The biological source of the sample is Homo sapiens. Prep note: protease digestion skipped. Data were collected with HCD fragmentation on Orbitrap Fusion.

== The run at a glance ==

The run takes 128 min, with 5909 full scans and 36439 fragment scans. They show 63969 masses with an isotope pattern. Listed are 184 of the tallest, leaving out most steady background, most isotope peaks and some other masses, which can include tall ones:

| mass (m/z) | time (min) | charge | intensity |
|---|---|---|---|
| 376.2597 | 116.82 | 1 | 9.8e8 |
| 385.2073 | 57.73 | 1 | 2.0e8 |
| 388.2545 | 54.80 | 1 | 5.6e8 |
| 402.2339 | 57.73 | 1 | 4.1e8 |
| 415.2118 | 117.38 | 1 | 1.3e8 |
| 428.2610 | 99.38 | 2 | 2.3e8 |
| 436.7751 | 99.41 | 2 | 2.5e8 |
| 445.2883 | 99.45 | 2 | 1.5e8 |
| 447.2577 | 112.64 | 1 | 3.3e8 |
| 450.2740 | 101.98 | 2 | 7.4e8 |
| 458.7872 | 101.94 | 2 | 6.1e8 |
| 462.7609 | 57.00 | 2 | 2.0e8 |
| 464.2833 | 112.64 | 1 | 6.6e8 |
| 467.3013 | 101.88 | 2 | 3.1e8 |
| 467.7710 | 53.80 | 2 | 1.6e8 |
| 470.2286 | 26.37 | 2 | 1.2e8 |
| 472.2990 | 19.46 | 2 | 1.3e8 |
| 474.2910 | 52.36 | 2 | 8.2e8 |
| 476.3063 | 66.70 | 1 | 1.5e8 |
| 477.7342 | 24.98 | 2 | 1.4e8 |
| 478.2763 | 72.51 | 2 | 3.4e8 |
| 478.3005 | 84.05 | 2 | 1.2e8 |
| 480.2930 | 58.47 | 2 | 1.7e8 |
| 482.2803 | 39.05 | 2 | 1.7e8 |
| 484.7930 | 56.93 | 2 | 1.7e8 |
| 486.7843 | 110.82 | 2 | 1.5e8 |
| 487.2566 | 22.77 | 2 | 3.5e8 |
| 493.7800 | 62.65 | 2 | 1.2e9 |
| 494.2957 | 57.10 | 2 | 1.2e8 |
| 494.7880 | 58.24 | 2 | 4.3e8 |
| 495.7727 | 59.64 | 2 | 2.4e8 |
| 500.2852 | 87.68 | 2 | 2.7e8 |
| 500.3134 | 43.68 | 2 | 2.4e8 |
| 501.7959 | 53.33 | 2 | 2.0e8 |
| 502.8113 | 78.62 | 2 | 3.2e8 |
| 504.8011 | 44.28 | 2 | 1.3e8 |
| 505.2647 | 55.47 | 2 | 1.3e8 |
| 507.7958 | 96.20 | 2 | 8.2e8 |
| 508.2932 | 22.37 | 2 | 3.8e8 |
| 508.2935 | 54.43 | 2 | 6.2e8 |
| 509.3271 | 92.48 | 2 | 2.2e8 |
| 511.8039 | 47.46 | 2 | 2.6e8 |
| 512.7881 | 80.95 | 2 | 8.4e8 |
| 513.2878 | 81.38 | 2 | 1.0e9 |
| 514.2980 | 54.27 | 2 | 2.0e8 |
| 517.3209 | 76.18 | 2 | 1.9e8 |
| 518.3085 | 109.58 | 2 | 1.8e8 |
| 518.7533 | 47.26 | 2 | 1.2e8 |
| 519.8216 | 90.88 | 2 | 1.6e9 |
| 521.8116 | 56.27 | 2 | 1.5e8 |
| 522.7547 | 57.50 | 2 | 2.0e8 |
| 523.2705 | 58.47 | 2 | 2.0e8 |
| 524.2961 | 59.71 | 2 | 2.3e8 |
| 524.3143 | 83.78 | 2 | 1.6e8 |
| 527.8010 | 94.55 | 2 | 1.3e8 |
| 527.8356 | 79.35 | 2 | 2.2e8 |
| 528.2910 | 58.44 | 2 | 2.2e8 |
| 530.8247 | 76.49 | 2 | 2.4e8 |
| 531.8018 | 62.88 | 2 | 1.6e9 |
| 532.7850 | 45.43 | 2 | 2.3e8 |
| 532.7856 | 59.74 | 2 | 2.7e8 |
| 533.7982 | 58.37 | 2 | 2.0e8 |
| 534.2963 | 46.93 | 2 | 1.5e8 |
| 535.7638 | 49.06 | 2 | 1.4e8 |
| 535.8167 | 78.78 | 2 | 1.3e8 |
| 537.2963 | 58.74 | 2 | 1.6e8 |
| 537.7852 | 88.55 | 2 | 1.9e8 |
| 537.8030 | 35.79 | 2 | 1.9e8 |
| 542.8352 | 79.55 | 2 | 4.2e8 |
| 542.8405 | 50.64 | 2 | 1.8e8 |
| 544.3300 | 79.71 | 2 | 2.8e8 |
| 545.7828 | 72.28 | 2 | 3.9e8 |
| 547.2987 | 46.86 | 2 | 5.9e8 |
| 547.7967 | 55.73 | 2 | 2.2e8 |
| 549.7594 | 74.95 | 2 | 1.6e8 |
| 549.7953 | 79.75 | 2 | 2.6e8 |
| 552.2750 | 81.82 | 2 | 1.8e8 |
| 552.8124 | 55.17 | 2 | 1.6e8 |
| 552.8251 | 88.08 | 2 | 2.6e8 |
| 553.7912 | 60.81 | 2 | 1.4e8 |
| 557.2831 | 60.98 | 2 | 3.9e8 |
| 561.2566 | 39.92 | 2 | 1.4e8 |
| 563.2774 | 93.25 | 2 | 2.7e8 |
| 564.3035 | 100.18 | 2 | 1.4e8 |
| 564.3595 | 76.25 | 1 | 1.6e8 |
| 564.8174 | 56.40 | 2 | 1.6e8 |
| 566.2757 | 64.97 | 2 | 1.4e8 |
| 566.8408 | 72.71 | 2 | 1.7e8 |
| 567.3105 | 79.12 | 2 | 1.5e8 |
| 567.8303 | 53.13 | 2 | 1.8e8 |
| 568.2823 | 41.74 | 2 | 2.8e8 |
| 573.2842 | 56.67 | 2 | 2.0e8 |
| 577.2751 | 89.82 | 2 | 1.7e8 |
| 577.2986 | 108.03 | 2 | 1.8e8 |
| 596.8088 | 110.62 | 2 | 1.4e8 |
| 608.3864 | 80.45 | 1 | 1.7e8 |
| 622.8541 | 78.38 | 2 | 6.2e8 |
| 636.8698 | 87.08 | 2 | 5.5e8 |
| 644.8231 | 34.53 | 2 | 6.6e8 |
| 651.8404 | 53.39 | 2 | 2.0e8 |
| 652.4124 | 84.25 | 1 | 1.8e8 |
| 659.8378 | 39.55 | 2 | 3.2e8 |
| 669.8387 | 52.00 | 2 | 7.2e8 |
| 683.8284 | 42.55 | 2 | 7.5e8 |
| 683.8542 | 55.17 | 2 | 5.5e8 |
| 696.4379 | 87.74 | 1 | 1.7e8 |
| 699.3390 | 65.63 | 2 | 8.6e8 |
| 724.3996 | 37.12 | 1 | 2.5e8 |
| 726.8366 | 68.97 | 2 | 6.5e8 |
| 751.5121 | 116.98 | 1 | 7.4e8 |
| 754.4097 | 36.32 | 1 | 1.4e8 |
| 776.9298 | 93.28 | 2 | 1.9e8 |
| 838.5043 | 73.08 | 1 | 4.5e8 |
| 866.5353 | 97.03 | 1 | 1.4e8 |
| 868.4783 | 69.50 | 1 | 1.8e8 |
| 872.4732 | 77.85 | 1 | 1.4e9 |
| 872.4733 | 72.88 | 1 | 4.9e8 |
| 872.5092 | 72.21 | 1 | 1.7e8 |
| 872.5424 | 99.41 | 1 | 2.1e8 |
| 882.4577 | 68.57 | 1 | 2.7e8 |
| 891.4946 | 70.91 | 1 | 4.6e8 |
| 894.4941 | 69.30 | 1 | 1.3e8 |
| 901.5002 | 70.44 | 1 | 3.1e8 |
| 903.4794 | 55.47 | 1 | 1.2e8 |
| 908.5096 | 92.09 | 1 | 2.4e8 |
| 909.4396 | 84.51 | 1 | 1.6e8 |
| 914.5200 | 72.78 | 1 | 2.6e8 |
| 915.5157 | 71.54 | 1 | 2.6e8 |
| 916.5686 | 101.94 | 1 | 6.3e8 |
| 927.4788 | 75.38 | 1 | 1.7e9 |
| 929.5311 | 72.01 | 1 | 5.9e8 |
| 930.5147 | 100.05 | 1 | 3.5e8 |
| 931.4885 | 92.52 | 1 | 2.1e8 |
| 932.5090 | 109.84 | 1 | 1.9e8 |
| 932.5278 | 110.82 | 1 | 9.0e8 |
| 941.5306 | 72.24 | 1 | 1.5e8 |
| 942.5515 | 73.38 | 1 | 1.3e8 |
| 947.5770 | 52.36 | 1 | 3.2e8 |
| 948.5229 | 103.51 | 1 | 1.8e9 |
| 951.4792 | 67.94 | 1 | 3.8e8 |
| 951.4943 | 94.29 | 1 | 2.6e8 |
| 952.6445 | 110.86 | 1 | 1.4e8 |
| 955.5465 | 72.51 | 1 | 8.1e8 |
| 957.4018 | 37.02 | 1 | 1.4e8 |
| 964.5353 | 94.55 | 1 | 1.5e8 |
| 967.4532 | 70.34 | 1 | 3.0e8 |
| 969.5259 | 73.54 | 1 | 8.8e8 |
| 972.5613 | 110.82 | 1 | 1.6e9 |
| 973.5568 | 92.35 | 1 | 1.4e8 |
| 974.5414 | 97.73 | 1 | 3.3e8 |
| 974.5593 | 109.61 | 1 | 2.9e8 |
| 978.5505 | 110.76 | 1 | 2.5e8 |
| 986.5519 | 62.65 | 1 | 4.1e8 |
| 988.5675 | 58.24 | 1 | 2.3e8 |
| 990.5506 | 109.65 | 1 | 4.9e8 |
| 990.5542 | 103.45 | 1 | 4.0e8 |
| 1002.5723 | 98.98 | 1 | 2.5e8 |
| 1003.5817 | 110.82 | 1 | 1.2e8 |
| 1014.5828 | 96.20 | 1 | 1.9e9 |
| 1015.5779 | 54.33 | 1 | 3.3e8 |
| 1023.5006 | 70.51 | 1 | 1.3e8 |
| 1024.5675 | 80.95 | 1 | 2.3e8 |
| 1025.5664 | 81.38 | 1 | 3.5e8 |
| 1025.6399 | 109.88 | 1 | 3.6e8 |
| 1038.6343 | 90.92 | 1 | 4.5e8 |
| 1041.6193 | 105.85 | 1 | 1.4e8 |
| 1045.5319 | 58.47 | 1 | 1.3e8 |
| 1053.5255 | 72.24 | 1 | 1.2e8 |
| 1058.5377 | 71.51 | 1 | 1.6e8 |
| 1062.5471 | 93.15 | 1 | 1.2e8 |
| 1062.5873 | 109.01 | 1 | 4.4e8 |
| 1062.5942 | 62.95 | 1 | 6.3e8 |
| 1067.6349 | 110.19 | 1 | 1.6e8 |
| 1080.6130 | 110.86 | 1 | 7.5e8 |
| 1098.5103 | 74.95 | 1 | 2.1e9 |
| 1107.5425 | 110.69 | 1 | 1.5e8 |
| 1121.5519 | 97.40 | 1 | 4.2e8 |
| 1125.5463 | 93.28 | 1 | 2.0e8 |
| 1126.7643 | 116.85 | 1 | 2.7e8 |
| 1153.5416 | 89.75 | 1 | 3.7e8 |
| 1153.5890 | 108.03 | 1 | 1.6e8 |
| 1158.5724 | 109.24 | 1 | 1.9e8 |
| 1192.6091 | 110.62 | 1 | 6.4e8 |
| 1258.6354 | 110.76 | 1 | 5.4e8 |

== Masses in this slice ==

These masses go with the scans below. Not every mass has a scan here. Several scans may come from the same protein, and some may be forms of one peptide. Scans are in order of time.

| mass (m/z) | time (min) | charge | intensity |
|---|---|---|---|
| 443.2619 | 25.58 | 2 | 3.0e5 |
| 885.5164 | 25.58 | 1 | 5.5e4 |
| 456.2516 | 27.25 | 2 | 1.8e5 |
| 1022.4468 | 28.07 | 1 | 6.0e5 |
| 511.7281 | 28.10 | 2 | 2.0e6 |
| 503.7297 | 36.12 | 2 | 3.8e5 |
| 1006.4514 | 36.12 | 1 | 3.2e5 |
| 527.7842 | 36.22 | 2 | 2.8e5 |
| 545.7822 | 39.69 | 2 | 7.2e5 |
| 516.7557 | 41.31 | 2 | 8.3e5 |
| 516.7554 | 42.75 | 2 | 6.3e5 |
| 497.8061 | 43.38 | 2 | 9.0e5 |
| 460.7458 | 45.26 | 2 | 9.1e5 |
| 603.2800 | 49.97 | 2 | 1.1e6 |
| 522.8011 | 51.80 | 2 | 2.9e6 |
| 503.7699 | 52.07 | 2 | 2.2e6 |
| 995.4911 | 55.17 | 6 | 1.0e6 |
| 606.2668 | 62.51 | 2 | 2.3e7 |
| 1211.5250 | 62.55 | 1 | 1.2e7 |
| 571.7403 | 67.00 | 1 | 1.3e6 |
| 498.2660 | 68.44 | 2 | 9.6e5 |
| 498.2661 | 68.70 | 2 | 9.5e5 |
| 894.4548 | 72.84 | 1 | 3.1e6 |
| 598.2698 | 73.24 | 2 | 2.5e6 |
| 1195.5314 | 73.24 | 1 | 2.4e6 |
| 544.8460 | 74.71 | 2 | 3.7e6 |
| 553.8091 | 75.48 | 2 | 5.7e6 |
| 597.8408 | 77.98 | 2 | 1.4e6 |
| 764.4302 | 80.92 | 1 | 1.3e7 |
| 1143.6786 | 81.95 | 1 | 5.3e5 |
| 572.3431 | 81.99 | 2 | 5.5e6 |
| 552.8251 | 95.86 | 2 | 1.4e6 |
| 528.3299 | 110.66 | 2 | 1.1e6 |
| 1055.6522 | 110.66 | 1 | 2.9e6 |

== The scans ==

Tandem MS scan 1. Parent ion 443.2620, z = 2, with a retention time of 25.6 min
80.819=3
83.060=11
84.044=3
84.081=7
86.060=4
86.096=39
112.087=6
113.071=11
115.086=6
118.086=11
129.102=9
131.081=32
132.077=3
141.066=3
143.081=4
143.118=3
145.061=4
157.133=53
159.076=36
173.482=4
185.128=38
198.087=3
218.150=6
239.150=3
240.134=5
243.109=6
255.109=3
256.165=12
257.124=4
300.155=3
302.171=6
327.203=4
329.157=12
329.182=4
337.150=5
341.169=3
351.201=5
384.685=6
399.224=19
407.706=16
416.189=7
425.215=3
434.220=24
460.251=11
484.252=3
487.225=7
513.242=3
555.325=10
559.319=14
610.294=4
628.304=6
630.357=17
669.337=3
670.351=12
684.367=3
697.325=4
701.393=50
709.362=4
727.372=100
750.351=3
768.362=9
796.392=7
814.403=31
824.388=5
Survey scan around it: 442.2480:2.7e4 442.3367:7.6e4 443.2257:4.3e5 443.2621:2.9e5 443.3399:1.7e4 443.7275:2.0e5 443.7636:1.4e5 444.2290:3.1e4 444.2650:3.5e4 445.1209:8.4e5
Explained peaks:
- imm. Q-NH3, 84.044
- imm. K-NH3, 84.081
- imm. L/I, 86.096
- a2, 157.133
- b2, 185.128
- y2, 218.150
- b3, 256.165
- b4, 327.203
- y3-NH3, 329.182
- y7²⁺, 351.201
- y4, 460.251
- y5, 559.319
- y6, 630.357
- y7-NH3, 684.367
- y7, 701.393
Putative IDs:
- ALAAVNQKA (confident)
Source protein: Protein timeless homolog (TIMELESS, Q9UNS1)
Likely interfering peptide: ASGDRPPSV (2+), giving y1 118.086, b2 159.076, y3 302.171, y4 399.224, b5 487.225, y5 555.325, y6 670.351, y7 727.372, b8 768.362, y8 814.403

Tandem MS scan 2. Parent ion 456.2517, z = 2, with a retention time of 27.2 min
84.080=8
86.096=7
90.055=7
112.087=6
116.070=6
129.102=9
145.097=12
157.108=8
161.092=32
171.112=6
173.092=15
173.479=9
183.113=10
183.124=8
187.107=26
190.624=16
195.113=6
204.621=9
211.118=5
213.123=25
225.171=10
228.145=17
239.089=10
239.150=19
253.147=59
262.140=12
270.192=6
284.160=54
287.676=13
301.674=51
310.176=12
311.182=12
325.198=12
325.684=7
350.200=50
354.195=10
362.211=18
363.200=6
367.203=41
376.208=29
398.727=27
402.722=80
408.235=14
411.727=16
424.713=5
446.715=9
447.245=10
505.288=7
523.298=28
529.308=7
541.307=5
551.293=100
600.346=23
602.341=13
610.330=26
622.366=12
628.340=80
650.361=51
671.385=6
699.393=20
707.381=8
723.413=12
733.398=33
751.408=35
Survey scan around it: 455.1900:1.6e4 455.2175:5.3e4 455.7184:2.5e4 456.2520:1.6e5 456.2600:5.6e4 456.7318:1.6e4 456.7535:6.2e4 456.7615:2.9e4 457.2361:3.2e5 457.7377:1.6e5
Explained peaks:
- y1, 90.055
- imm. R-NH3, 112.087
- y2, 161.092
- b2-NH3, 211.118
- b2, 228.145
- y3, 262.140
- b3, 325.198
- b6²⁺, 325.684
- b7-H2O²⁺, 367.203
- b7²⁺, 376.208
- b8-H2O²⁺, 402.722
- b8²⁺, 411.727
- p-H2O²⁺, 447.245
- a5, 523.298
- b5, 551.293
- a6, 622.366
- b6, 650.361
- a7, 723.413
- b7-H2O, 733.398
- b7, 751.408
Putative IDs:
- RAPPEVTAA (confident)
Source protein: Chromobox protein homolog 6 (CBX6, O95503)

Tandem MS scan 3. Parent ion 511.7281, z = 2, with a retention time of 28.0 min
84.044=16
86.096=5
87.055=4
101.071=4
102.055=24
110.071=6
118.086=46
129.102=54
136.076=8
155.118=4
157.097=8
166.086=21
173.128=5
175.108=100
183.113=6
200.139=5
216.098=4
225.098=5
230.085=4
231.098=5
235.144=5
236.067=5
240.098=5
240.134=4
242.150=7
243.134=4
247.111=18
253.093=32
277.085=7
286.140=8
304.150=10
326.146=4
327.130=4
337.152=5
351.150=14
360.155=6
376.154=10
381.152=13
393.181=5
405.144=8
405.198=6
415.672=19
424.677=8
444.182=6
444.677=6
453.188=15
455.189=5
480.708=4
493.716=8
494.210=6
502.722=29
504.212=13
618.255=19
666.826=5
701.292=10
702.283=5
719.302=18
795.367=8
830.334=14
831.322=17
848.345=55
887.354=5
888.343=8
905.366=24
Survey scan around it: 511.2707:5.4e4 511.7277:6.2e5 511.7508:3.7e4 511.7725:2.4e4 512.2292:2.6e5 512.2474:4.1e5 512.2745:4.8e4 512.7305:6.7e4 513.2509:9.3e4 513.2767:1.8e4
Explained peaks:
- imm. E-H2O, 84.044
- imm. N, 87.055
- imm. Q, 101.071
- imm. E, 102.055
- y1, 118.086
- y2-H2O, 157.097
- y2, 175.108
- b2-CH4SO, 183.113
- int. NT, 216.098
- int. TE, 231.098
- b2, 247.111
- int. M[+15.9949]E, 277.085
- y3-H2O, 286.140
- y3, 304.150
- b3, 376.154
- int. M[+15.9949]EQ, 405.144
- y4, 405.198
- p-H2O²⁺, 502.722
- b4, 504.212
- b5, 618.255
- b6-H2O, 701.292
- b6-NH3, 702.283
- b6, 719.302
- b7-H2O, 830.334
- b7-NH3, 831.322
- b7, 848.345
- b8-H2O, 887.354
- b8-NH3, 888.343
- b8, 905.366
Putative IDs:
- VM[+15.9949]EQNTEGV (confident)
Source protein: Deoxyhypusine synthase (DHPS, P49366)

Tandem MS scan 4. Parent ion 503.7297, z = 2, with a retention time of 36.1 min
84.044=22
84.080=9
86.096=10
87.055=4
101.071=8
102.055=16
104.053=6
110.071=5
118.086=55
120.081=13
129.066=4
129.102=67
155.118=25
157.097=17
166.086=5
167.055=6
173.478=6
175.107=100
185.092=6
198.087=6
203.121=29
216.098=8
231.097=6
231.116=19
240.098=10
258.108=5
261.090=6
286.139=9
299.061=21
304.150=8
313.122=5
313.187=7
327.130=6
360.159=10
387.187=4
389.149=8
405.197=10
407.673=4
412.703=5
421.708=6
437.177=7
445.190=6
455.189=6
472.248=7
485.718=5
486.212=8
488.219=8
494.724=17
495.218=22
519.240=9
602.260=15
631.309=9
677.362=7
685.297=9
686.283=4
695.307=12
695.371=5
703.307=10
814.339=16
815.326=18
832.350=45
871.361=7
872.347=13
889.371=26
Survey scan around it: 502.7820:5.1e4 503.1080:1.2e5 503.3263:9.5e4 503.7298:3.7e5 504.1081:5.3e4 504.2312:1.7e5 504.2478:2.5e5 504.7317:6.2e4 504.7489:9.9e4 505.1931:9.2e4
Relative to scan 3, the neutral mass is about 16.00 Da lighter. Shared peaks include that scan's y1, y2, y3 and y4. Shifted by that mass: scan 3's b2 to 231.116, b3 to 360.159, b4 to 488.219, b5 to 602.260, b6 to 703.307.
Explained peaks:
- imm. E-H2O, 84.044
- imm. N, 87.055
- imm. Q, 101.071
- imm. E, 102.055
- imm. M, 104.053
- y1, 118.086
- y2-H2O, 157.097
- y2, 175.107
- int. NT-H2O, 198.087
- a2, 203.121
- int. NT, 216.098
- int. TE, 231.097
- b2, 231.116
- int. EQ-H2O, 240.098
- int. EQ, 258.108
- int. ME, 261.090
- y3-H2O, 286.139
- y3, 304.150
- b3, 360.159
- y4-H2O, 387.187
- int. MEQ, 389.149
- y4, 405.197
- b4, 488.219
- p-H2O²⁺, 494.724
- p-NH3²⁺, 495.218
- y5, 519.240
- b5, 602.260
- b6-H2O, 685.297
- b6-NH3, 686.283
- b6, 703.307
- b7-H2O, 814.339
- b7-NH3, 815.326
- b7, 832.350
- b8-H2O, 871.361
- b8-NH3, 872.347
- b8, 889.371
Putative IDs:
- VMEQNTEGV (confident)
Source protein: Deoxyhypusine synthase (DHPS, P49366)

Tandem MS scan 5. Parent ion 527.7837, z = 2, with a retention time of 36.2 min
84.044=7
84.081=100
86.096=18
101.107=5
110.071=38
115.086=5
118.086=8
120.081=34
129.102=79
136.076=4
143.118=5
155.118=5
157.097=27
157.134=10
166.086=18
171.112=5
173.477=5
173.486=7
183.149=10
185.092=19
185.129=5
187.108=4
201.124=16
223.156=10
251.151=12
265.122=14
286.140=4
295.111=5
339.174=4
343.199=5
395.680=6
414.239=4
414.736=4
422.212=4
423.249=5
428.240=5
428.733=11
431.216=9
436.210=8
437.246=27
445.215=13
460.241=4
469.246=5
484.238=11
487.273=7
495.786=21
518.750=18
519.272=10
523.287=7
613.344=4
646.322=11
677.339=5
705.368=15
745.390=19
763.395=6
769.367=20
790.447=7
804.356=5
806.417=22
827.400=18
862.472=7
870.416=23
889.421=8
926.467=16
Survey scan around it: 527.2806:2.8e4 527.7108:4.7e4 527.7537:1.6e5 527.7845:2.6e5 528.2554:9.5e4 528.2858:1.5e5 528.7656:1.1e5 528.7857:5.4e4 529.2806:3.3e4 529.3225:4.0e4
Explained peaks:
- imm. K-NH3, 84.081
- a1, 101.107
- y1, 118.086
- imm. F, 120.081
- y2-CH4SO, 201.124
- y2, 265.122
- b3, 343.199
- b8-H2O²⁺, 460.241
- b8²⁺, 469.246
- p-CH4SO²⁺, 495.786
- p-NH3²⁺, 519.272
- y7-CH4SO, 763.395
- b7, 790.447
- y7, 827.400
- y8-CH4SO, 862.472
- y8, 926.467
Putative IDs:
- KVDKATFM[+15.9949]V (probable)
Source protein: Rho GDP-dissociation inhibitor 2 (ARHGDIB, P52566)

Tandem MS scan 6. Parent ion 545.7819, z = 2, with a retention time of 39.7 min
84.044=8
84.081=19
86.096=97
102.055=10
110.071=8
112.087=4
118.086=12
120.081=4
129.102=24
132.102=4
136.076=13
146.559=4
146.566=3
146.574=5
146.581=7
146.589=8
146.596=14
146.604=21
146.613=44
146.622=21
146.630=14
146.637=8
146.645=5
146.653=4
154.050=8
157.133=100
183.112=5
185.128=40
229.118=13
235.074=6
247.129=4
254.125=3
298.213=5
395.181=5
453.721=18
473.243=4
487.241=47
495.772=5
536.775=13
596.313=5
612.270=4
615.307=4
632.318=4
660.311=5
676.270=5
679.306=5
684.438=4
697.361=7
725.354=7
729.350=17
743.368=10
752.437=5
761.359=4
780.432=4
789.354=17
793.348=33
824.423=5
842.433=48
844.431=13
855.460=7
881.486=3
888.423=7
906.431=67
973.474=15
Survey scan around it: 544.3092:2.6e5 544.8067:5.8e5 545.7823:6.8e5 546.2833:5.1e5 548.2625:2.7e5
Explained peaks:
- imm. E-H2O, 84.044
- imm. L/I, 86.096
- imm. E, 102.055
- imm. R-NH3, 112.087
- y1, 118.086
- a2, 157.133
- b2, 185.128
- y2-H2O, 229.118
- y2, 247.129
- b3, 298.213
- y7²⁺, 453.721
- b8²⁺, 487.241
- p-H2O²⁺, 536.775
- y5-CH4SO, 615.307
- y5, 679.306
- y6-CH4SO, 729.350
- b7-CH4SO, 780.432
- y6, 793.348
- y7-CH4SO, 842.433
- b7, 844.431
- y7-H2O, 888.423
- y7, 906.431
- b8, 973.474
Putative IDs:
- AILNRM[+15.9949]EEV (confident)
Source protein: Microtubule-actin cross-linking factor 1, isoforms 1/2/3/4/5 (MACF1, Q9UPN3)

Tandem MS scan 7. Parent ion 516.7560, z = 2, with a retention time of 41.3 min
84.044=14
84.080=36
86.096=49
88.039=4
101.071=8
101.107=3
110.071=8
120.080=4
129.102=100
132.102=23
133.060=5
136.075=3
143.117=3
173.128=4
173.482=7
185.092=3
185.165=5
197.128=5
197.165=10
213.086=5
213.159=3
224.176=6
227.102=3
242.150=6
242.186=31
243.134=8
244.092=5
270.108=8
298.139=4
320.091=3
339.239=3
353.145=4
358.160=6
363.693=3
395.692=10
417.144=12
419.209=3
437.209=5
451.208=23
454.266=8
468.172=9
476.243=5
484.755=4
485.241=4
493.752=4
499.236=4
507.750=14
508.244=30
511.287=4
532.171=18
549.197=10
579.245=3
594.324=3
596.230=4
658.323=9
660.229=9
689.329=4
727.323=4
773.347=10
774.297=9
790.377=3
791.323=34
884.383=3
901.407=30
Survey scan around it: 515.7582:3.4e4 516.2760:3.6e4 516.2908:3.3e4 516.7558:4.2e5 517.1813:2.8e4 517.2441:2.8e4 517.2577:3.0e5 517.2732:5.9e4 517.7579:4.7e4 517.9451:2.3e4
Explained peaks:
- imm. Q-NH3, 84.044
- imm. K-NH3, 84.080
- imm. L/I, 86.096
- imm. D, 88.039
- imm. Q, 101.071
- a1, 101.107
- y1, 132.102
- int. PD-CO, 185.092
- int. PD, 213.086
- b2-H2O, 224.176
- y2-H2O, 242.150
- b2, 242.186
- y2-NH3, 243.134
- int. DQ, 244.092
- int. PDG, 270.108
- int. DGM[+15.9949], 320.091
- b3, 339.239
- y3-NH3, 358.160
- int. PDGM[+15.9949], 417.144
- b8²⁺, 451.208
- b4, 454.266
- p-CH4SO²⁺, 484.755
- p-H2O²⁺, 507.750
- p-NH3²⁺, 508.244
- b5, 511.287
- int. PDGM[+15.9949]D, 532.171
- y5, 579.245
- b6-CH4SO, 594.324
- b6, 658.323
- int. PDGM[+15.9949]DQ, 660.229
- y7-CH4SO, 727.323
- b7, 773.347
- y7-NH3, 774.297
- y7, 791.323
- b8-NH3, 884.383
- b8, 901.407
Putative IDs:
- KLPDGM[+15.9949]DQL (confident)
Source protein: MORC family CW-type zinc finger protein 3 (MORC3, Q14149)

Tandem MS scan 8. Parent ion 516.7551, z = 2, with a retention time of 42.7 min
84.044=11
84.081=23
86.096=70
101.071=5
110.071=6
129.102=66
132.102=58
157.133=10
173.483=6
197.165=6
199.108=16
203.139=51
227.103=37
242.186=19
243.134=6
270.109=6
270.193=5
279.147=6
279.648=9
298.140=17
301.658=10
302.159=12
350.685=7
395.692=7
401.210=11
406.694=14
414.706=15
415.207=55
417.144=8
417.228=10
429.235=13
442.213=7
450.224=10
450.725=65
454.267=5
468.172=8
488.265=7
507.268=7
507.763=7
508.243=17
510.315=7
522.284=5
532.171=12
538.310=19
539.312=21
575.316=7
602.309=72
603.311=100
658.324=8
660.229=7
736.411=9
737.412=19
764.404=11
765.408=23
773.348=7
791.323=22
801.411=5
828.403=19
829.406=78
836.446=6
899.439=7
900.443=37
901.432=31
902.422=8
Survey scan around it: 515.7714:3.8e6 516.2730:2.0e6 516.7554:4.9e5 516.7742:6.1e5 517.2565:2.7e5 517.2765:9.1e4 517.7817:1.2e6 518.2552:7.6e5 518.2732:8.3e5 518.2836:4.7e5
The same precursor as scan 7. The peaks in common include scan 7's b2, b4, b6, b7, y1 and y7.
Explained peaks:
- imm. Q-NH3, 84.044
- imm. K-NH3, 84.081
- imm. L/I, 86.096
- imm. Q, 101.071
- y1, 132.102
- b2, 242.186
- y2-NH3, 243.134
- b4, 454.267
- p-NH3²⁺, 508.243
- b6, 658.324
- b7, 773.348
- y7, 791.323
Putative IDs:
- KLPDGM[+15.9949]DQL (confident)
Source protein: MORC family CW-type zinc finger protein 3 (MORC3, Q14149)
Likely interfering peptide: RLM[+15.9949]ANPEAL (2+), giving y2 203.139, b2 270.193, b3 417.228, y4 429.235, b4 488.265, b5 602.309, b7 828.403, b8 899.439

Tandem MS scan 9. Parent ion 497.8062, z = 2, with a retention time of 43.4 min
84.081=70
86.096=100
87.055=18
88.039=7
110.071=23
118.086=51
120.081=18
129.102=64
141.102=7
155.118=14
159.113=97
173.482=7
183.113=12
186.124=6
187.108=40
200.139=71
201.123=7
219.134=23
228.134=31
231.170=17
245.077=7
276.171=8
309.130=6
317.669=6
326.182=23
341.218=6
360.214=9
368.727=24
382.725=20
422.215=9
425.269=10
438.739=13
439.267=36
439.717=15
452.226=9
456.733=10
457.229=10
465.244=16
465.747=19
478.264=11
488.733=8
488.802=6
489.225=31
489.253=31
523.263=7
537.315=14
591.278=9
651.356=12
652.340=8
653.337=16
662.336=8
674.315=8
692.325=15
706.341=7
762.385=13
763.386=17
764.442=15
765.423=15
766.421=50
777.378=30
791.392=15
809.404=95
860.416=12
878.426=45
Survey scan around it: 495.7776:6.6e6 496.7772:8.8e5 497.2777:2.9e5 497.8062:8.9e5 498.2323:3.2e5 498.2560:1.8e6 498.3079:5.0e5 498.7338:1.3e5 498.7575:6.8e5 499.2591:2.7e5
Explained peaks:
- imm. K-NH3, 84.081
- imm. L/I, 86.096
- imm. N, 87.055
- imm. H, 110.071
- y1, 118.086
- y2, 231.170
- int. GHN, 309.130
- b6-NH3²⁺, 317.669
- b6²⁺, 326.182
- int. NLL, 341.218
- b7²⁺, 382.725
- int. LGHN, 422.215
- b8²⁺, 439.267
- p-H2O²⁺, 488.802
- b5, 537.315
- b6, 651.356
- b7, 764.442
Putative IDs:
- KTLGHNLLV (probable)
Source protein: Cullin-4A (CUL4A, Q13619)
Likely interfering peptide: SVFKDEATV (2+), giving b2 187.108, y2 219.134, y6 662.336, b6 706.341, b7 777.378, y7 809.404, b8 878.426

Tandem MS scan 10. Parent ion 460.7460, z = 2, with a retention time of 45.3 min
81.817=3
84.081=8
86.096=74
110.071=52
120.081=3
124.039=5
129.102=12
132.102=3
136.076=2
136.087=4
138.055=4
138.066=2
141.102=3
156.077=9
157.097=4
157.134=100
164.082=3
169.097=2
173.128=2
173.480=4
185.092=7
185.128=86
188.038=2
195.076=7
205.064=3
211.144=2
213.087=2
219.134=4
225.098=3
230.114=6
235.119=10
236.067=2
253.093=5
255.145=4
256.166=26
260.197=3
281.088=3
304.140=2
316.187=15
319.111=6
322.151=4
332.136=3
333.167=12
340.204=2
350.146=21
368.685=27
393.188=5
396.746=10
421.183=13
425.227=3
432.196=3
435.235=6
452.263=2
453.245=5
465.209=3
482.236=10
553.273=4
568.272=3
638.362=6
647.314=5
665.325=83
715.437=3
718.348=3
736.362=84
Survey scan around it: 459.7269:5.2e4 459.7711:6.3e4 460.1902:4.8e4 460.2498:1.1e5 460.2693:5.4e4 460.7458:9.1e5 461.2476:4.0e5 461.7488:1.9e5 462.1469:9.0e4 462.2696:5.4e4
Explained peaks:
- imm. L/I, 86.096
- imm. H, 110.071
- y1, 132.102
- int. AP-CO, 141.102
- int. PS-CO, 157.097
- a2, 157.134
- int. AP, 169.097
- int. PS, 185.092
- b2, 185.128
- int. PD, 213.087
- y2, 219.134
- int. DH-CO, 225.098
- int. HP, 235.119
- int. DH, 253.093
- b3, 256.166
- int. HPS-H2O, 304.140
- y3, 316.187
- int. HPS, 322.151
- y6²⁺, 333.167
- int. PDH, 350.146
- y7²⁺, 368.685
- int. APDH, 421.183
- y8²⁺, 425.227
- y4-H2O, 435.235
- y4, 453.245
- y5, 568.272
- y6-H2O, 647.314
- y6, 665.325
- y7-H2O, 718.348
- y7, 736.362
Putative IDs:
- ALAPDHPSL (confident)
Source protein: Nephrocystin-3 (NPHP3, Q7Z494)

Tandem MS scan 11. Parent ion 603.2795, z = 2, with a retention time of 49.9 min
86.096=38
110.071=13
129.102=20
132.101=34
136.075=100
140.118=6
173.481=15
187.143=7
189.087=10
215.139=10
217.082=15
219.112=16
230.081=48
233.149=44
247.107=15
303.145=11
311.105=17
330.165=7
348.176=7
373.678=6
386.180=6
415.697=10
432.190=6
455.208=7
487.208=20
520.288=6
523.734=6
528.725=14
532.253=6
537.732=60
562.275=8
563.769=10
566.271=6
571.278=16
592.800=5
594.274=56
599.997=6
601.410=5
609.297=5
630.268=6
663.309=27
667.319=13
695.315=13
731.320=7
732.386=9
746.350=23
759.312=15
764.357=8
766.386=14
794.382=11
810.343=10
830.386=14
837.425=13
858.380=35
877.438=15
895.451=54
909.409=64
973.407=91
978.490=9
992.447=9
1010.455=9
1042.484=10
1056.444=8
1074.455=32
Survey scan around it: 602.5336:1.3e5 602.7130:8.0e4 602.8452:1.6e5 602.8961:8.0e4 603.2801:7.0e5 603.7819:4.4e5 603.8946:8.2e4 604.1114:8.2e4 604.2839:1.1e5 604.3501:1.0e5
Explained peaks:
- imm. L/I, 86.096
- y1, 132.101
- imm. Y, 136.075
- int. DT-CO, 189.087
- y2-H2O, 215.139
- int. DT, 217.082
- y2, 233.149
- b2-CH4SO, 247.107
- b2, 311.105
- y3-H2O, 330.165
- y3, 348.176
- b7²⁺, 487.208
- b8-H2O²⁺, 528.725
- b8²⁺, 537.732
- b4-CH4SO, 566.271
- p-CH4SO²⁺, 571.278
- p-H2O²⁺, 594.274
- b4, 630.268
- b5-CH4SO, 695.315
- a5, 731.320
- y6, 732.386
- b5, 759.312
- b6-CH4SO, 794.382
- a6, 830.386
- b6, 858.380
- y7-H2O, 877.438
- y7, 895.451
- b7-CH4SO, 909.409
- b7, 973.407
- y8-CH4SO, 978.490
- b8-CH4SO, 1010.455
- y8, 1042.484
- b8-H2O, 1056.444
- b8, 1074.455
Putative IDs:
- YM[+15.9949]YREVDTL (confident)
Source protein: Homeobox protein cut-like 2 (CUX2, O14529)

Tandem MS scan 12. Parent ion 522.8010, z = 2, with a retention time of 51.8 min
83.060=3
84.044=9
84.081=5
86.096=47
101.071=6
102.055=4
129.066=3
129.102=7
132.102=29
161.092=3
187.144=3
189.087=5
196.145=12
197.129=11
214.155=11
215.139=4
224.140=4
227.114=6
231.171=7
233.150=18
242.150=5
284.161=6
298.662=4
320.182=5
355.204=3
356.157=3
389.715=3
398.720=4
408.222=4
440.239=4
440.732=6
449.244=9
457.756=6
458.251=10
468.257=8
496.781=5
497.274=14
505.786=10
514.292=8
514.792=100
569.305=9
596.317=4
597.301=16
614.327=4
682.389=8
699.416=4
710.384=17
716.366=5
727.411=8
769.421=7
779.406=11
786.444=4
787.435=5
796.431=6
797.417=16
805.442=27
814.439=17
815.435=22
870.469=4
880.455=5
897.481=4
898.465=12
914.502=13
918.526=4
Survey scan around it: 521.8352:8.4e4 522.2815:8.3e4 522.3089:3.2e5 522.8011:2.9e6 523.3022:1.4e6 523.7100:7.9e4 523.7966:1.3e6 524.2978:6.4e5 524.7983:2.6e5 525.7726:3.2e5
Explained peaks: none
Putative IDs: no peptide assigned
Seems to contain ions of: QLSRELSTL (2+), giving y1 132.102, y2 233.150, b2 242.150, y3 320.182, b5 614.327, b6 727.411, y7 805.442, b7 814.439, y8 918.526

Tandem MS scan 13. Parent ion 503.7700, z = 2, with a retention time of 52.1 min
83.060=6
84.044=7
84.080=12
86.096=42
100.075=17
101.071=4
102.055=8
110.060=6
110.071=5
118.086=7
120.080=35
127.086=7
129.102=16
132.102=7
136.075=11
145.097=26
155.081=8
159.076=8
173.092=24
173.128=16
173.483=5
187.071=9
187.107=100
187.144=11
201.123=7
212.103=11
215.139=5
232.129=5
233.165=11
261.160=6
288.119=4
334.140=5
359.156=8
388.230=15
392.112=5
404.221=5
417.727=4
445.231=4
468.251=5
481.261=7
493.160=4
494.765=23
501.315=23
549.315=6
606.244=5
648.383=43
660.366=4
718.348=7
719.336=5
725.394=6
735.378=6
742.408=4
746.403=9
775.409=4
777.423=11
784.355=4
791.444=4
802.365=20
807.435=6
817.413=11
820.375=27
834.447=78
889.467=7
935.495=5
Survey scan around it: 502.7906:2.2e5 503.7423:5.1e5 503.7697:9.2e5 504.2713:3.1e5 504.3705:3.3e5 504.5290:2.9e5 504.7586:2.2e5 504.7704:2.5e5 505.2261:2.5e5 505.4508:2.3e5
Explained peaks:
- imm. E-H2O, 84.044
- imm. L/I, 86.096
- y1-H2O, 100.075
- imm. E, 102.055
- y1, 118.086
- imm. F, 120.080
- a2, 145.097
- b2-H2O, 155.081
- int. TG, 159.076
- b2, 173.092
- int. GE, 187.071
- b3-H2O, 212.103
- y2, 232.129
- int. FL-CO, 233.165
- int. FL, 261.160
- int. TGE, 288.119
- int. GEF, 334.140
- b4, 359.156
- y3, 388.230
- y7²⁺, 417.727
- b8²⁺, 445.231
- y8²⁺, 468.251
- p-H2O²⁺, 494.765
- y4, 501.315
- y5, 648.383
- b7, 775.409
- y6, 777.423
- y7-NH3, 817.413
- y7, 834.447
- y8, 935.495
Putative IDs:
- ATGEFLRNV (confident)
Source protein: NFX1-type zinc finger-containing protein 1 (ZNFX1, Q9P2E3)

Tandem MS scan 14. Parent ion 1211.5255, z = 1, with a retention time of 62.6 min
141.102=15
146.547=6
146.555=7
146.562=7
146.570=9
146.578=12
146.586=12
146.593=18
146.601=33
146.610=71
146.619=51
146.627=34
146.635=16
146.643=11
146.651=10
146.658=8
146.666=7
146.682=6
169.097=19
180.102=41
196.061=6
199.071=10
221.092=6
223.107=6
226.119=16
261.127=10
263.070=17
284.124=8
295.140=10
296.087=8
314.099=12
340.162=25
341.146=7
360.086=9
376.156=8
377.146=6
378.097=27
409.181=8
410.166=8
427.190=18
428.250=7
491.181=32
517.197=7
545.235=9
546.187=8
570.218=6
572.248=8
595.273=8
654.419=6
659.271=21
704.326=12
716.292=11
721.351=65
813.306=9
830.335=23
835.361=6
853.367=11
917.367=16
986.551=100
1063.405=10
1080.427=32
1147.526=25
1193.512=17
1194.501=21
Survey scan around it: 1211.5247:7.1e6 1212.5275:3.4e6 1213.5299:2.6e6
Explained peaks:
- int. PAG, 226.119
- b2, 261.127
- int. DPA, 284.124
- int. PAGN, 340.162
- int. DPAG, 341.146
- b3, 376.156
- int. M[+15.9949]DD, 378.097
- b4, 491.181
- b5-H2O, 570.218
- b6-CH4SO, 595.273
- b6, 659.271
- y7-NH3, 704.326
- b7, 716.292
- y7, 721.351
- b8-NH3, 813.306
- b8, 830.335
- b9-CH4SO, 853.367
- b9, 917.367
- b10-NH3, 1063.405
- b10, 1080.427
- p-CH4SO, 1147.526
- p-H2O, 1193.512
- p-NH3, 1194.501
Putative IDs:
- IM[+15.9949]DDPAGNSYL (confident)
Source protein: Zinc finger protein ZPR1 (ZPR1, O75312)

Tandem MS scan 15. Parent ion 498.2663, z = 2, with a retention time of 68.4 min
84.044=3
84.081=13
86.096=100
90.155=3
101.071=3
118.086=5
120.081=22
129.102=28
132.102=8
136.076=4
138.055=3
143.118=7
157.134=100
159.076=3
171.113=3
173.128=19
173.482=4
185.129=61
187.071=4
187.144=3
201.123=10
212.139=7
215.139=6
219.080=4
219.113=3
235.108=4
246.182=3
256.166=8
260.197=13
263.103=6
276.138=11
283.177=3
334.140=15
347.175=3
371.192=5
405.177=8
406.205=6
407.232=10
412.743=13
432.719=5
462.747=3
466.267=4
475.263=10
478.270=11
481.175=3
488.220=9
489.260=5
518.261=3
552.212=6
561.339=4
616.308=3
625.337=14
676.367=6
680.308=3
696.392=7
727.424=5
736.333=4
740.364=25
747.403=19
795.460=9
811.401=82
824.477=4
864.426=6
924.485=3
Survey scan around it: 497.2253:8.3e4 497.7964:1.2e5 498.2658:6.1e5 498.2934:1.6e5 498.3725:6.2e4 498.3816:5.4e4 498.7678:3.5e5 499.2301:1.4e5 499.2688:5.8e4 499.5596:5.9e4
Explained peaks:
- imm. K-NH3, 84.081
- imm. L/I, 86.096
- imm. F, 120.081
- y1, 132.102
- a2, 157.134
- int. AD-CO, 159.076
- b2, 185.129
- int. AD, 187.071
- int. AM[+15.9949], 219.080
- int. FA, 219.113
- int. DF-CO, 235.108
- b3, 256.166
- y2, 260.197
- int. DF, 263.103
- int. M[+15.9949]K, 276.138
- int. ADF, 334.140
- int. AM[+15.9949]K, 347.175
- b4, 371.192
- int. ADFA, 405.177
- y7²⁺, 406.205
- y3, 407.232
- b8²⁺, 432.719
- y8²⁺, 462.747
- p-CH4SO²⁺, 466.267
- y4, 478.270
- int. DFAM[+15.9949], 481.175
- p-H2O²⁺, 489.260
- b5, 518.261
- y5-CH4SO, 561.339
- y5, 625.337
- y6-CH4SO, 676.367
- b7, 736.333
- y6, 740.364
- y7-CH4SO, 747.403
- y7, 811.401
- b8, 864.426
- y8, 924.485
Putative IDs:
- ALADFAM[+15.9949]KL (confident)
Source protein: Adenylate cyclase type 5 (ADCY5, O95622)

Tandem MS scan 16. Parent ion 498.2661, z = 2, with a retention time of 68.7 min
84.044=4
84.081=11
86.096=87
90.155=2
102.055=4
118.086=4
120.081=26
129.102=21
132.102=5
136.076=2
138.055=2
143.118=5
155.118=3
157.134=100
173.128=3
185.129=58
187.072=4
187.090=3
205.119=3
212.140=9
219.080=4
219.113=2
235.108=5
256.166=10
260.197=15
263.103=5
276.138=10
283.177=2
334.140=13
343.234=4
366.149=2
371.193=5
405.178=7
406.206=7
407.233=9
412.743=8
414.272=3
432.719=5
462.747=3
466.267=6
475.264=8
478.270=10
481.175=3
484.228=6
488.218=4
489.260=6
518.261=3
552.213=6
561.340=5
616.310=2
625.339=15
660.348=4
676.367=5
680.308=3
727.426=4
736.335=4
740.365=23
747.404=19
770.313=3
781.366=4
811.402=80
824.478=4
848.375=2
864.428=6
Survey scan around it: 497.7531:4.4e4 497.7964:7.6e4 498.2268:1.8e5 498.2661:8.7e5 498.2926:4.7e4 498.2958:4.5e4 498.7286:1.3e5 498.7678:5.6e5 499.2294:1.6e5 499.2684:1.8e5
Same precursor as scan 15 and at about the same time. Recurring here: that scan's y2, y3, y4, y5, y6, y7, y7²⁺ and y8²⁺.
Explained peaks:
- imm. K-NH3, 84.081
- imm. L/I, 86.096
- imm. F, 120.081
- y1, 132.102
- a2, 157.134
- b2, 185.129
- int. AD, 187.072
- int. AM[+15.9949], 219.080
- int. FA, 219.113
- int. DF-CO, 235.108
- b3, 256.166
- y2, 260.197
- int. DF, 263.103
- int. M[+15.9949]K, 276.138
- int. ADF, 334.140
- y3-CH4SO, 343.234
- int. FAM[+15.9949], 366.149
- b4, 371.193
- int. ADFA, 405.178
- y7²⁺, 406.206
- y3, 407.233
- y4-CH4SO, 414.272
- b8²⁺, 432.719
- y8²⁺, 462.747
- p-CH4SO²⁺, 466.267
- y4, 478.270
- int. DFAM[+15.9949], 481.175
- p-H2O²⁺, 489.260
- b5, 518.261
- y5-CH4SO, 561.340
- y5, 625.339
- y6-CH4SO, 676.367
- b7, 736.335
- y6, 740.365
- y7-CH4SO, 747.404
- y7, 811.402
- b8, 864.428
Putative IDs:
- ALADFAM[+15.9949]KL (confident)
Source protein: Adenylate cyclase type 5 (ADCY5, O95622)

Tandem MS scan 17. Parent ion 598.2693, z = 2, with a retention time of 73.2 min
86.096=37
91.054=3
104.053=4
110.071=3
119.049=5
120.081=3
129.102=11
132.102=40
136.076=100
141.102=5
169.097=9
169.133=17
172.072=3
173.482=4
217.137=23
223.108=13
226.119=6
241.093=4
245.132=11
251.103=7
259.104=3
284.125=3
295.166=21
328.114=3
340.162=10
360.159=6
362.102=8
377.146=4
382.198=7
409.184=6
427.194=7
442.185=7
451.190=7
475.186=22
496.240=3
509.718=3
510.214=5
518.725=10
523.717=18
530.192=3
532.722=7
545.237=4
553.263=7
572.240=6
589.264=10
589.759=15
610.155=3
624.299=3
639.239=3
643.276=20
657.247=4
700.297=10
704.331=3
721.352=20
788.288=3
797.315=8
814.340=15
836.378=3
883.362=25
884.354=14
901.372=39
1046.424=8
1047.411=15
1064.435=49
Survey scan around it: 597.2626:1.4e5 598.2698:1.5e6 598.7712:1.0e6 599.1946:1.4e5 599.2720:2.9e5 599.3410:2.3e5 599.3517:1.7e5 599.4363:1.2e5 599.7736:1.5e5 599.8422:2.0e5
Compared with scan 14, the neutral mass is about 15.99 Da lighter. The peaks in common include scan 14's y7. Moved by the same mass: that scan's b2 to 245.132, b3 to 360.159, b4 to 475.186, b6 to 643.276, b7 to 700.297.
Explained peaks:
- imm. L/I, 86.096
- imm. M, 104.053
- y1, 132.102
- imm. Y, 136.076
- int. PA-CO, 141.102
- int. PA, 169.097
- int. GN, 172.072
- a2, 217.137
- int. SY-CO, 223.108
- int. PAG, 226.119
- int. GNS-H2O, 241.093
- b2, 245.132
- int. SY, 251.103
- int. GNS, 259.104
- int. DPA, 284.125
- y2, 295.166
- int. DDP, 328.114
- int. PAGN, 340.162
- b3, 360.159
- int. MDD, 362.102
- y3, 382.198
- int. PAGNS, 427.194
- b4, 475.186
- y4, 496.240
- y5, 553.263
- b5, 572.240
- p-H2O²⁺, 589.264
- p-NH3²⁺, 589.759
- y6, 624.299
- b6, 643.276
- b7, 700.297
- y7-NH3, 704.331
- y7, 721.352
- b8-NH3, 797.315
- b8, 814.340
- y8, 836.378
- b9-H2O, 883.362
- b9-NH3, 884.354
- b9, 901.372
- b10-H2O, 1046.424
- b10-NH3, 1047.411
- b10, 1064.435
Putative IDs:
- IMDDPAGNSYL (confident)
Source protein: Zinc finger protein ZPR1 (ZPR1, O75312)

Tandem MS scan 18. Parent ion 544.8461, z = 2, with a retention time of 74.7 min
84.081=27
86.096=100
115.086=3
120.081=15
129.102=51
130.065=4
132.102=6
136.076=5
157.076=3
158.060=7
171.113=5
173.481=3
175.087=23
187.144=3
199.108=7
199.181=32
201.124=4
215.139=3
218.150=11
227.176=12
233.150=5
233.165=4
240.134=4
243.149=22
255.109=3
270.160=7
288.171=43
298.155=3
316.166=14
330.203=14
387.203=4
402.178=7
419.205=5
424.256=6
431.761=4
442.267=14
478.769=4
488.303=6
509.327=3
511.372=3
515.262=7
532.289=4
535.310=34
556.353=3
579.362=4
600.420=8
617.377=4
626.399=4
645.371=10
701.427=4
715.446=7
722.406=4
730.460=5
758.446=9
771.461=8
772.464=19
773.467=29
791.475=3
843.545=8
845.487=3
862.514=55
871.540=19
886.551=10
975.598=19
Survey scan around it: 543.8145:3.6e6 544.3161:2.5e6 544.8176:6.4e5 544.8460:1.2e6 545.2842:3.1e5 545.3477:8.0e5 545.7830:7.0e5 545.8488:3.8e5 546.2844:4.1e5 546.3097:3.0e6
Explained peaks:
- imm. K-NH3, 84.081
- imm. L/I, 86.096
- imm. F, 120.081
- a2, 199.181
- y2-NH3, 201.124
- y2, 218.150
- b2, 227.176
- int. FDR, 419.205
- y7²⁺, 431.761
- y8²⁺, 488.303
- int. RLLK, 511.372
- int. LFDR, 532.289
- y5, 600.420
- a5, 617.377
- b5, 645.371
- y6, 715.446
- a7, 843.545
- y7-NH3, 845.487
- y7, 862.514
- b7, 871.540
- y8, 975.598
Putative IDs:
- ILFDRLLKA (confident)
Source protein: TBC domain-containing protein kinase-like protein (TBCK, Q8TEA7)

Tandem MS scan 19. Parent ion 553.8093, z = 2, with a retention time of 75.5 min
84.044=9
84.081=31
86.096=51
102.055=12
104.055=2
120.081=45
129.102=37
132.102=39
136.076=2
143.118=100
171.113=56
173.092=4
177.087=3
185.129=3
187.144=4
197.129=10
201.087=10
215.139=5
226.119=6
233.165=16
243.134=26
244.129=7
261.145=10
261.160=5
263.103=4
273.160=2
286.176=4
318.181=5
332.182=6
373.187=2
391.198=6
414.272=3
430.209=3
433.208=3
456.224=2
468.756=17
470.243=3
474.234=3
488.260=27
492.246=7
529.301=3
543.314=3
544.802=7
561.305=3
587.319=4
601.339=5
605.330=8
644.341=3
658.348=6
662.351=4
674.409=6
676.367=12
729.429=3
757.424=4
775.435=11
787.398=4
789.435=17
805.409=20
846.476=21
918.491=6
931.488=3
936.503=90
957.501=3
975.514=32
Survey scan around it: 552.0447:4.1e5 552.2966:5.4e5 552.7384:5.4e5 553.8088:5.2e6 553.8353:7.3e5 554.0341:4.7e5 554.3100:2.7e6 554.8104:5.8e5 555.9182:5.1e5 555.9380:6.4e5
Explained peaks:
- imm. E-H2O, 84.044
- imm. K-NH3, 84.081
- imm. L/I, 86.096
- imm. E, 102.055
- imm. F, 120.081
- y1, 132.102
- a2, 143.118
- b2, 171.113
- int. AE-CO, 173.092
- int. LA, 185.129
- int. TL-CO, 187.144
- int. TL-H2O, 197.129
- int. AE, 201.087
- int. TL, 215.139
- y2-H2O, 243.134
- int. DK, 244.129
- y2, 261.145
- int. FD, 263.103
- int. TLA, 286.176
- b3, 318.181
- y3, 332.182
- int. FDK, 391.198
- int. KTLA, 414.272
- b4, 433.208
- y8²⁺, 468.756
- b9²⁺, 488.260
- int. FDKT, 492.246
- p-H2O²⁺, 544.802
- b5, 561.305
- b6-H2O, 644.341
- b6, 662.351
- y6, 674.409
- b7-H2O, 757.424
- b7, 775.435
- y7, 789.435
- b8, 846.476
- y8-H2O, 918.491
- y8, 936.503
- b9-H2O, 957.501
- b9, 975.514
Putative IDs:
- AVFDKTLAEL (confident)
Source protein: Activating transcription factor 7-interacting protein 1 (ATF7IP, Q6VMQ6)

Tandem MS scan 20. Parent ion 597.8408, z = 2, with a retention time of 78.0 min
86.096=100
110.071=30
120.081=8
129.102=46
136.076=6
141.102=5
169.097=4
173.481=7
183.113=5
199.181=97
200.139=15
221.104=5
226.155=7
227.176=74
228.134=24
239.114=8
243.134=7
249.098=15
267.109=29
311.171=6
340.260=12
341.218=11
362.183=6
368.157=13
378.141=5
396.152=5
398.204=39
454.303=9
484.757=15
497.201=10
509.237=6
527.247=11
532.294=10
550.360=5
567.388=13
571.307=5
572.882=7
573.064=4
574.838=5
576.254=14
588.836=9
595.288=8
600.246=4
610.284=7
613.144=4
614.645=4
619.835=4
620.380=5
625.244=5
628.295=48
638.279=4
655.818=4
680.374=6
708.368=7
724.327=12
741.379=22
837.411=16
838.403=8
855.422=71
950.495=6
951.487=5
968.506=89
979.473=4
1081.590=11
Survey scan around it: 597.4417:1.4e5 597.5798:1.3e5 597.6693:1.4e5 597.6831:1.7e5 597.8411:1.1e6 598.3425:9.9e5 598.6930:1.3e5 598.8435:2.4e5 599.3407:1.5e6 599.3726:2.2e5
Explained peaks:
- imm. L/I, 86.096
- imm. H, 110.071
- a2, 199.181
- int. IN-CO, 200.139
- b2, 227.176
- int. IN, 228.134
- int. EH-CO, 239.114
- y2-H2O, 243.134
- int. EH-H2O, 249.098
- int. EH, 267.109
- b3, 340.260
- int. LIN, 341.218
- int. TEH, 368.157
- int. EHE-H2O, 378.141
- int. EHE, 396.152
- y3, 398.204
- b4, 454.303
- y8²⁺, 484.757
- int. TEHE, 497.201
- y4-H2O, 509.237
- y4, 527.247
- b9²⁺, 532.294
- b5-NH3, 550.360
- b5, 567.388
- p-H2O²⁺, 588.836
- y5-H2O, 610.284
- y5, 628.295
- y6, 741.379
- y7-H2O, 837.411
- y7-NH3, 838.403
- y7, 855.422
- y8-H2O, 950.495
- y8-NH3, 951.487
- y8, 968.506
- y9, 1081.590
Putative IDs:
- LLINITEHEL (confident)
Source protein: DNA-directed RNA polymerases I, II, and III subunit RPABC1 (POLR2E, P19388)

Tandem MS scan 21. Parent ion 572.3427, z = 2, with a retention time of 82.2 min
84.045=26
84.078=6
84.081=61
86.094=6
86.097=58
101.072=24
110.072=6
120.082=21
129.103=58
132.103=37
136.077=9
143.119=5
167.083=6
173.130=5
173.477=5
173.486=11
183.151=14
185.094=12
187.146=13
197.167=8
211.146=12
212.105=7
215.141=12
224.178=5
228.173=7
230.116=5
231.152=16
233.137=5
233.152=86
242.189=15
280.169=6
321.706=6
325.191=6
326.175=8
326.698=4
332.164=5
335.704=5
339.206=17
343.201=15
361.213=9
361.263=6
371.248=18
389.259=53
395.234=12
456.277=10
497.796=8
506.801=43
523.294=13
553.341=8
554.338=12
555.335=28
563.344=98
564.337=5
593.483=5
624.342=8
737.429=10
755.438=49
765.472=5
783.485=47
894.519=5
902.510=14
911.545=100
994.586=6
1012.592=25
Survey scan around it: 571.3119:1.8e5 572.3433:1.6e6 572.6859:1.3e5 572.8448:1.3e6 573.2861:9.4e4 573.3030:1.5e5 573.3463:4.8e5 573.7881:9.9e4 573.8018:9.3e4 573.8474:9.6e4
Explained peaks:
- imm. Q-NH3, 84.045
- imm. K-NH3, 84.081
- imm. L/I, 86.097
- imm. Q, 101.072
- imm. F, 120.082
- y1, 132.103
- int. PS-H2O, 167.083
- int. PL-CO, 183.151
- int. PS, 185.094
- int. PL, 211.146
- int. QT-H2O, 212.105
- y2-H2O, 215.141
- b2-H2O, 224.178
- int. QT, 230.116
- y2, 233.152
- b2, 242.189
- b6-H2O²⁺, 326.698
- int. FPS, 332.164
- b6²⁺, 335.704
- int. PLQ, 339.206
- y3-H2O, 343.201
- y3, 361.213
- a3, 361.263
- b3-H2O, 371.248
- b3, 389.259
- int. PSPL, 395.234
- b8²⁺, 456.277
- b9-H2O²⁺, 497.796
- b9²⁺, 506.801
- int. PSPLQ, 523.294
- y5-H2O, 553.341
- b5-H2O, 555.335
- p-H2O²⁺, 563.344
- int. PSPLQT, 624.342
- y7-H2O, 737.429
- y7, 755.438
- b7-H2O, 765.472
- b7, 783.485
- b8-NH3, 894.519
- y8, 902.510
- b8, 911.545
- b9-H2O, 994.586
- b9, 1012.592
Putative IDs:
- KLFPSPLQTL (confident)
Source protein: Adenylate cyclase type 5 (ADCY5, O95622)

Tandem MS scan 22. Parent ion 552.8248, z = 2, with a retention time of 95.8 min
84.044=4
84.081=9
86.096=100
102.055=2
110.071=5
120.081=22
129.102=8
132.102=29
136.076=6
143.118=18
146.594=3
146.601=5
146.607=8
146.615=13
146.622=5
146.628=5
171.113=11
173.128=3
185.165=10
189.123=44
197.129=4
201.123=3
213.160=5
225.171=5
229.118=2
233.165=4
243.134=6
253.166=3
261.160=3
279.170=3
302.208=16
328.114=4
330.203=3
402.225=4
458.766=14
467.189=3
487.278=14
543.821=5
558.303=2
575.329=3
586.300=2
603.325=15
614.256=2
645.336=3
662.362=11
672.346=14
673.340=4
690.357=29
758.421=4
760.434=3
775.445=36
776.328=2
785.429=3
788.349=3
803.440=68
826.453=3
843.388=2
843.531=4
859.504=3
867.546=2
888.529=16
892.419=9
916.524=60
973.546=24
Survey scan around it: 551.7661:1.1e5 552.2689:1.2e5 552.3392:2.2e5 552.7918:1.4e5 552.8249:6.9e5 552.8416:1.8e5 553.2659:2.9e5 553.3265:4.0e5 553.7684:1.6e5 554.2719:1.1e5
Explained peaks:
- imm. E-H2O, 84.044
- imm. L/I, 86.096
- imm. E, 102.055
- imm. F, 120.081
- y1, 132.102
- y2-H2O, 171.113
- int. SI-CO, 173.128
- y2, 189.123
- int. SI, 201.123
- int. LF-CO, 233.165
- b2-NH3, 253.166
- int. LF, 261.160
- y3, 302.208
- b7²⁺, 402.225
- b8²⁺, 458.766
- b9²⁺, 487.278
- p-H2O²⁺, 543.821
- a5, 575.329
- b5-NH3, 586.300
- b5, 603.325
- a6, 662.362
- b6-H2O, 672.346
- b6, 690.357
- a7, 775.445
- b7-H2O, 785.429
- b7, 803.440
- a8, 888.529
- b8, 916.524
- b9, 973.546
Putative IDs:
- RLFGESILGL (confident)
Source protein: Homeobox protein cut-like 2 (CUX2, O14529)

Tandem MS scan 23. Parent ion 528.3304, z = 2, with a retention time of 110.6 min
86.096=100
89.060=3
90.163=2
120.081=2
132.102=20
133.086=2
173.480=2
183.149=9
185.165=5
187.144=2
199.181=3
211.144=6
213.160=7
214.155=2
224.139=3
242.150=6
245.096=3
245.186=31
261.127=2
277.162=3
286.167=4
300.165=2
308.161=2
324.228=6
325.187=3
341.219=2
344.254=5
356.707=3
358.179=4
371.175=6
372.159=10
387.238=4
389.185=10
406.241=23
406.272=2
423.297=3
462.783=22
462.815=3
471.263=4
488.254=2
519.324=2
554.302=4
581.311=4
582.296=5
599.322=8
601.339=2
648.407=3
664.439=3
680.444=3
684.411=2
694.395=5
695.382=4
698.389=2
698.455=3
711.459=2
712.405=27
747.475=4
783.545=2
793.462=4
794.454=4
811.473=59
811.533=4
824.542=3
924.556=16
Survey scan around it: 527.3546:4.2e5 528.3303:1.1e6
Explained peaks:
- imm. L/I, 86.096
- y1, 132.102
- int. PI-CO, 183.149
- int. IV-CO, 185.165
- int. PI, 211.144
- int. IV, 213.160
- a2, 214.155
- b2-H2O, 224.139
- b2, 242.150
- int. M[+15.9949]P, 245.096
- y2, 245.186
- int. LM[+15.9949], 261.127
- int. PII, 324.228
- b3-CH4SO, 325.187
- y3, 344.254
- int. LM[+15.9949]P, 358.179
- b3-H2O, 371.175
- b3-NH3, 372.159
- b3, 389.185
- int. PIIV, 423.297
- int. LM[+15.9949]PI, 471.263
- p-H2O²⁺, 519.324
- b5-H2O, 581.311
- b5-NH3, 582.296
- b5, 599.322
- b6-CH4SO, 648.407
- a6, 684.411
- b6-H2O, 694.395
- b6-NH3, 695.382
- b6, 712.405
- b7-CH4SO, 747.475
- b7-H2O, 793.462
- b7-NH3, 794.454
- b7, 811.473
- b8, 924.556
Putative IDs:
- QLM[+15.9949]PIIVLI (confident)
Source protein: DnaJ homolog subfamily B member 14 (DNAJB14, Q8TBM8)

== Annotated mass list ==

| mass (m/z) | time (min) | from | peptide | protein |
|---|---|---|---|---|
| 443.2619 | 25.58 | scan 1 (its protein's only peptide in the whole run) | ALAAVNQKA | TIMELESS (rests on one peptide) |
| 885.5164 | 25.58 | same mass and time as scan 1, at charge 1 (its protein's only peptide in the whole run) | ALAAVNQKA | TIMELESS (rests on one peptide) |
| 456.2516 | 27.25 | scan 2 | RAPPEVTAA | CBX6 |
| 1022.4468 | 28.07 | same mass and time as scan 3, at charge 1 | VM[+15.9949]EQNTEGV | DHPS |
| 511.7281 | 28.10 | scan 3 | VM[+15.9949]EQNTEGV | DHPS |
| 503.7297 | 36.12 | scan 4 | VMEQNTEGV | DHPS |
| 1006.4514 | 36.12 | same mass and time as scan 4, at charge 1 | VMEQNTEGV | DHPS |
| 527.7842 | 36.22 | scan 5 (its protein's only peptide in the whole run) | KVDKATFM[+15.9949]V | ARHGDIB (rests on one peptide) |
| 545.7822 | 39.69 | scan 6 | AILNRM[+15.9949]EEV | MACF1 |
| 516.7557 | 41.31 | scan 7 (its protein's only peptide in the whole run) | KLPDGM[+15.9949]DQL | MORC3 (rests on one peptide) |
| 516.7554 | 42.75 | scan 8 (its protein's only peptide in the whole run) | KLPDGM[+15.9949]DQL | MORC3 (rests on one peptide) |
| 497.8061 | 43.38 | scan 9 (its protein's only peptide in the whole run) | KTLGHNLLV | CUL4A (rests on one peptide) |
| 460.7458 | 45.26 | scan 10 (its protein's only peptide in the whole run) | ALAPDHPSL | NPHP3 (rests on one peptide) |
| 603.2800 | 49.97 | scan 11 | YM[+15.9949]YREVDTL | CUX2 |
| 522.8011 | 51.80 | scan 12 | unknown | - |
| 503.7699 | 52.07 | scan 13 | ATGEFLRNV | ZNFX1 |
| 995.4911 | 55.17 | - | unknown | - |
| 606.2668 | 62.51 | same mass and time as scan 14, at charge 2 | IM[+15.9949]DDPAGNSYL | ZPR1 |
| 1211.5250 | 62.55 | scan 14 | IM[+15.9949]DDPAGNSYL | ZPR1 |
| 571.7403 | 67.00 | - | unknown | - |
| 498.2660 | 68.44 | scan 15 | ALADFAM[+15.9949]KL | ADCY5 |
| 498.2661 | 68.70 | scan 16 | ALADFAM[+15.9949]KL | ADCY5 |
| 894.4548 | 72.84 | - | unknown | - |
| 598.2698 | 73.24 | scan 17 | IMDDPAGNSYL | ZPR1 |
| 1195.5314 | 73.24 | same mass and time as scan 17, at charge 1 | IMDDPAGNSYL | ZPR1 |
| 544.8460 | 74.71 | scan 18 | ILFDRLLKA | TBCK |
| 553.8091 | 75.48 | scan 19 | AVFDKTLAEL | ATF7IP |
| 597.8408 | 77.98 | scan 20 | LLINITEHEL | POLR2E |
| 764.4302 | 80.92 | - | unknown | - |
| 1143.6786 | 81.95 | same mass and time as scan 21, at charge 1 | KLFPSPLQTL | ADCY5 |
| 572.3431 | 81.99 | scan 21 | KLFPSPLQTL | ADCY5 |
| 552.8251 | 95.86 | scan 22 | RLFGESILGL | CUX2 |
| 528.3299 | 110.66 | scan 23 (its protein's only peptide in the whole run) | QLM[+15.9949]PIIVLI | DNAJB14 (rests on one peptide) |
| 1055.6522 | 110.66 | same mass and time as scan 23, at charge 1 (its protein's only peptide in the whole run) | QLM[+15.9949]PIIVLI | DNAJB14 (rests on one peptide) |

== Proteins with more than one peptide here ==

- Scans 11 and 22: 2 peptides of Homeobox protein cut-like 2 (CUX2, O14529). These scans cover residues 891-899 and 1068-1077 of its 1486 residues.
- Scans 15, 16 and 21: 2 peptides of Adenylate cyclase type 5 (ADCY5, O95622). These scans cover residues 814-823 and 1150-1158 of its 1261 residues.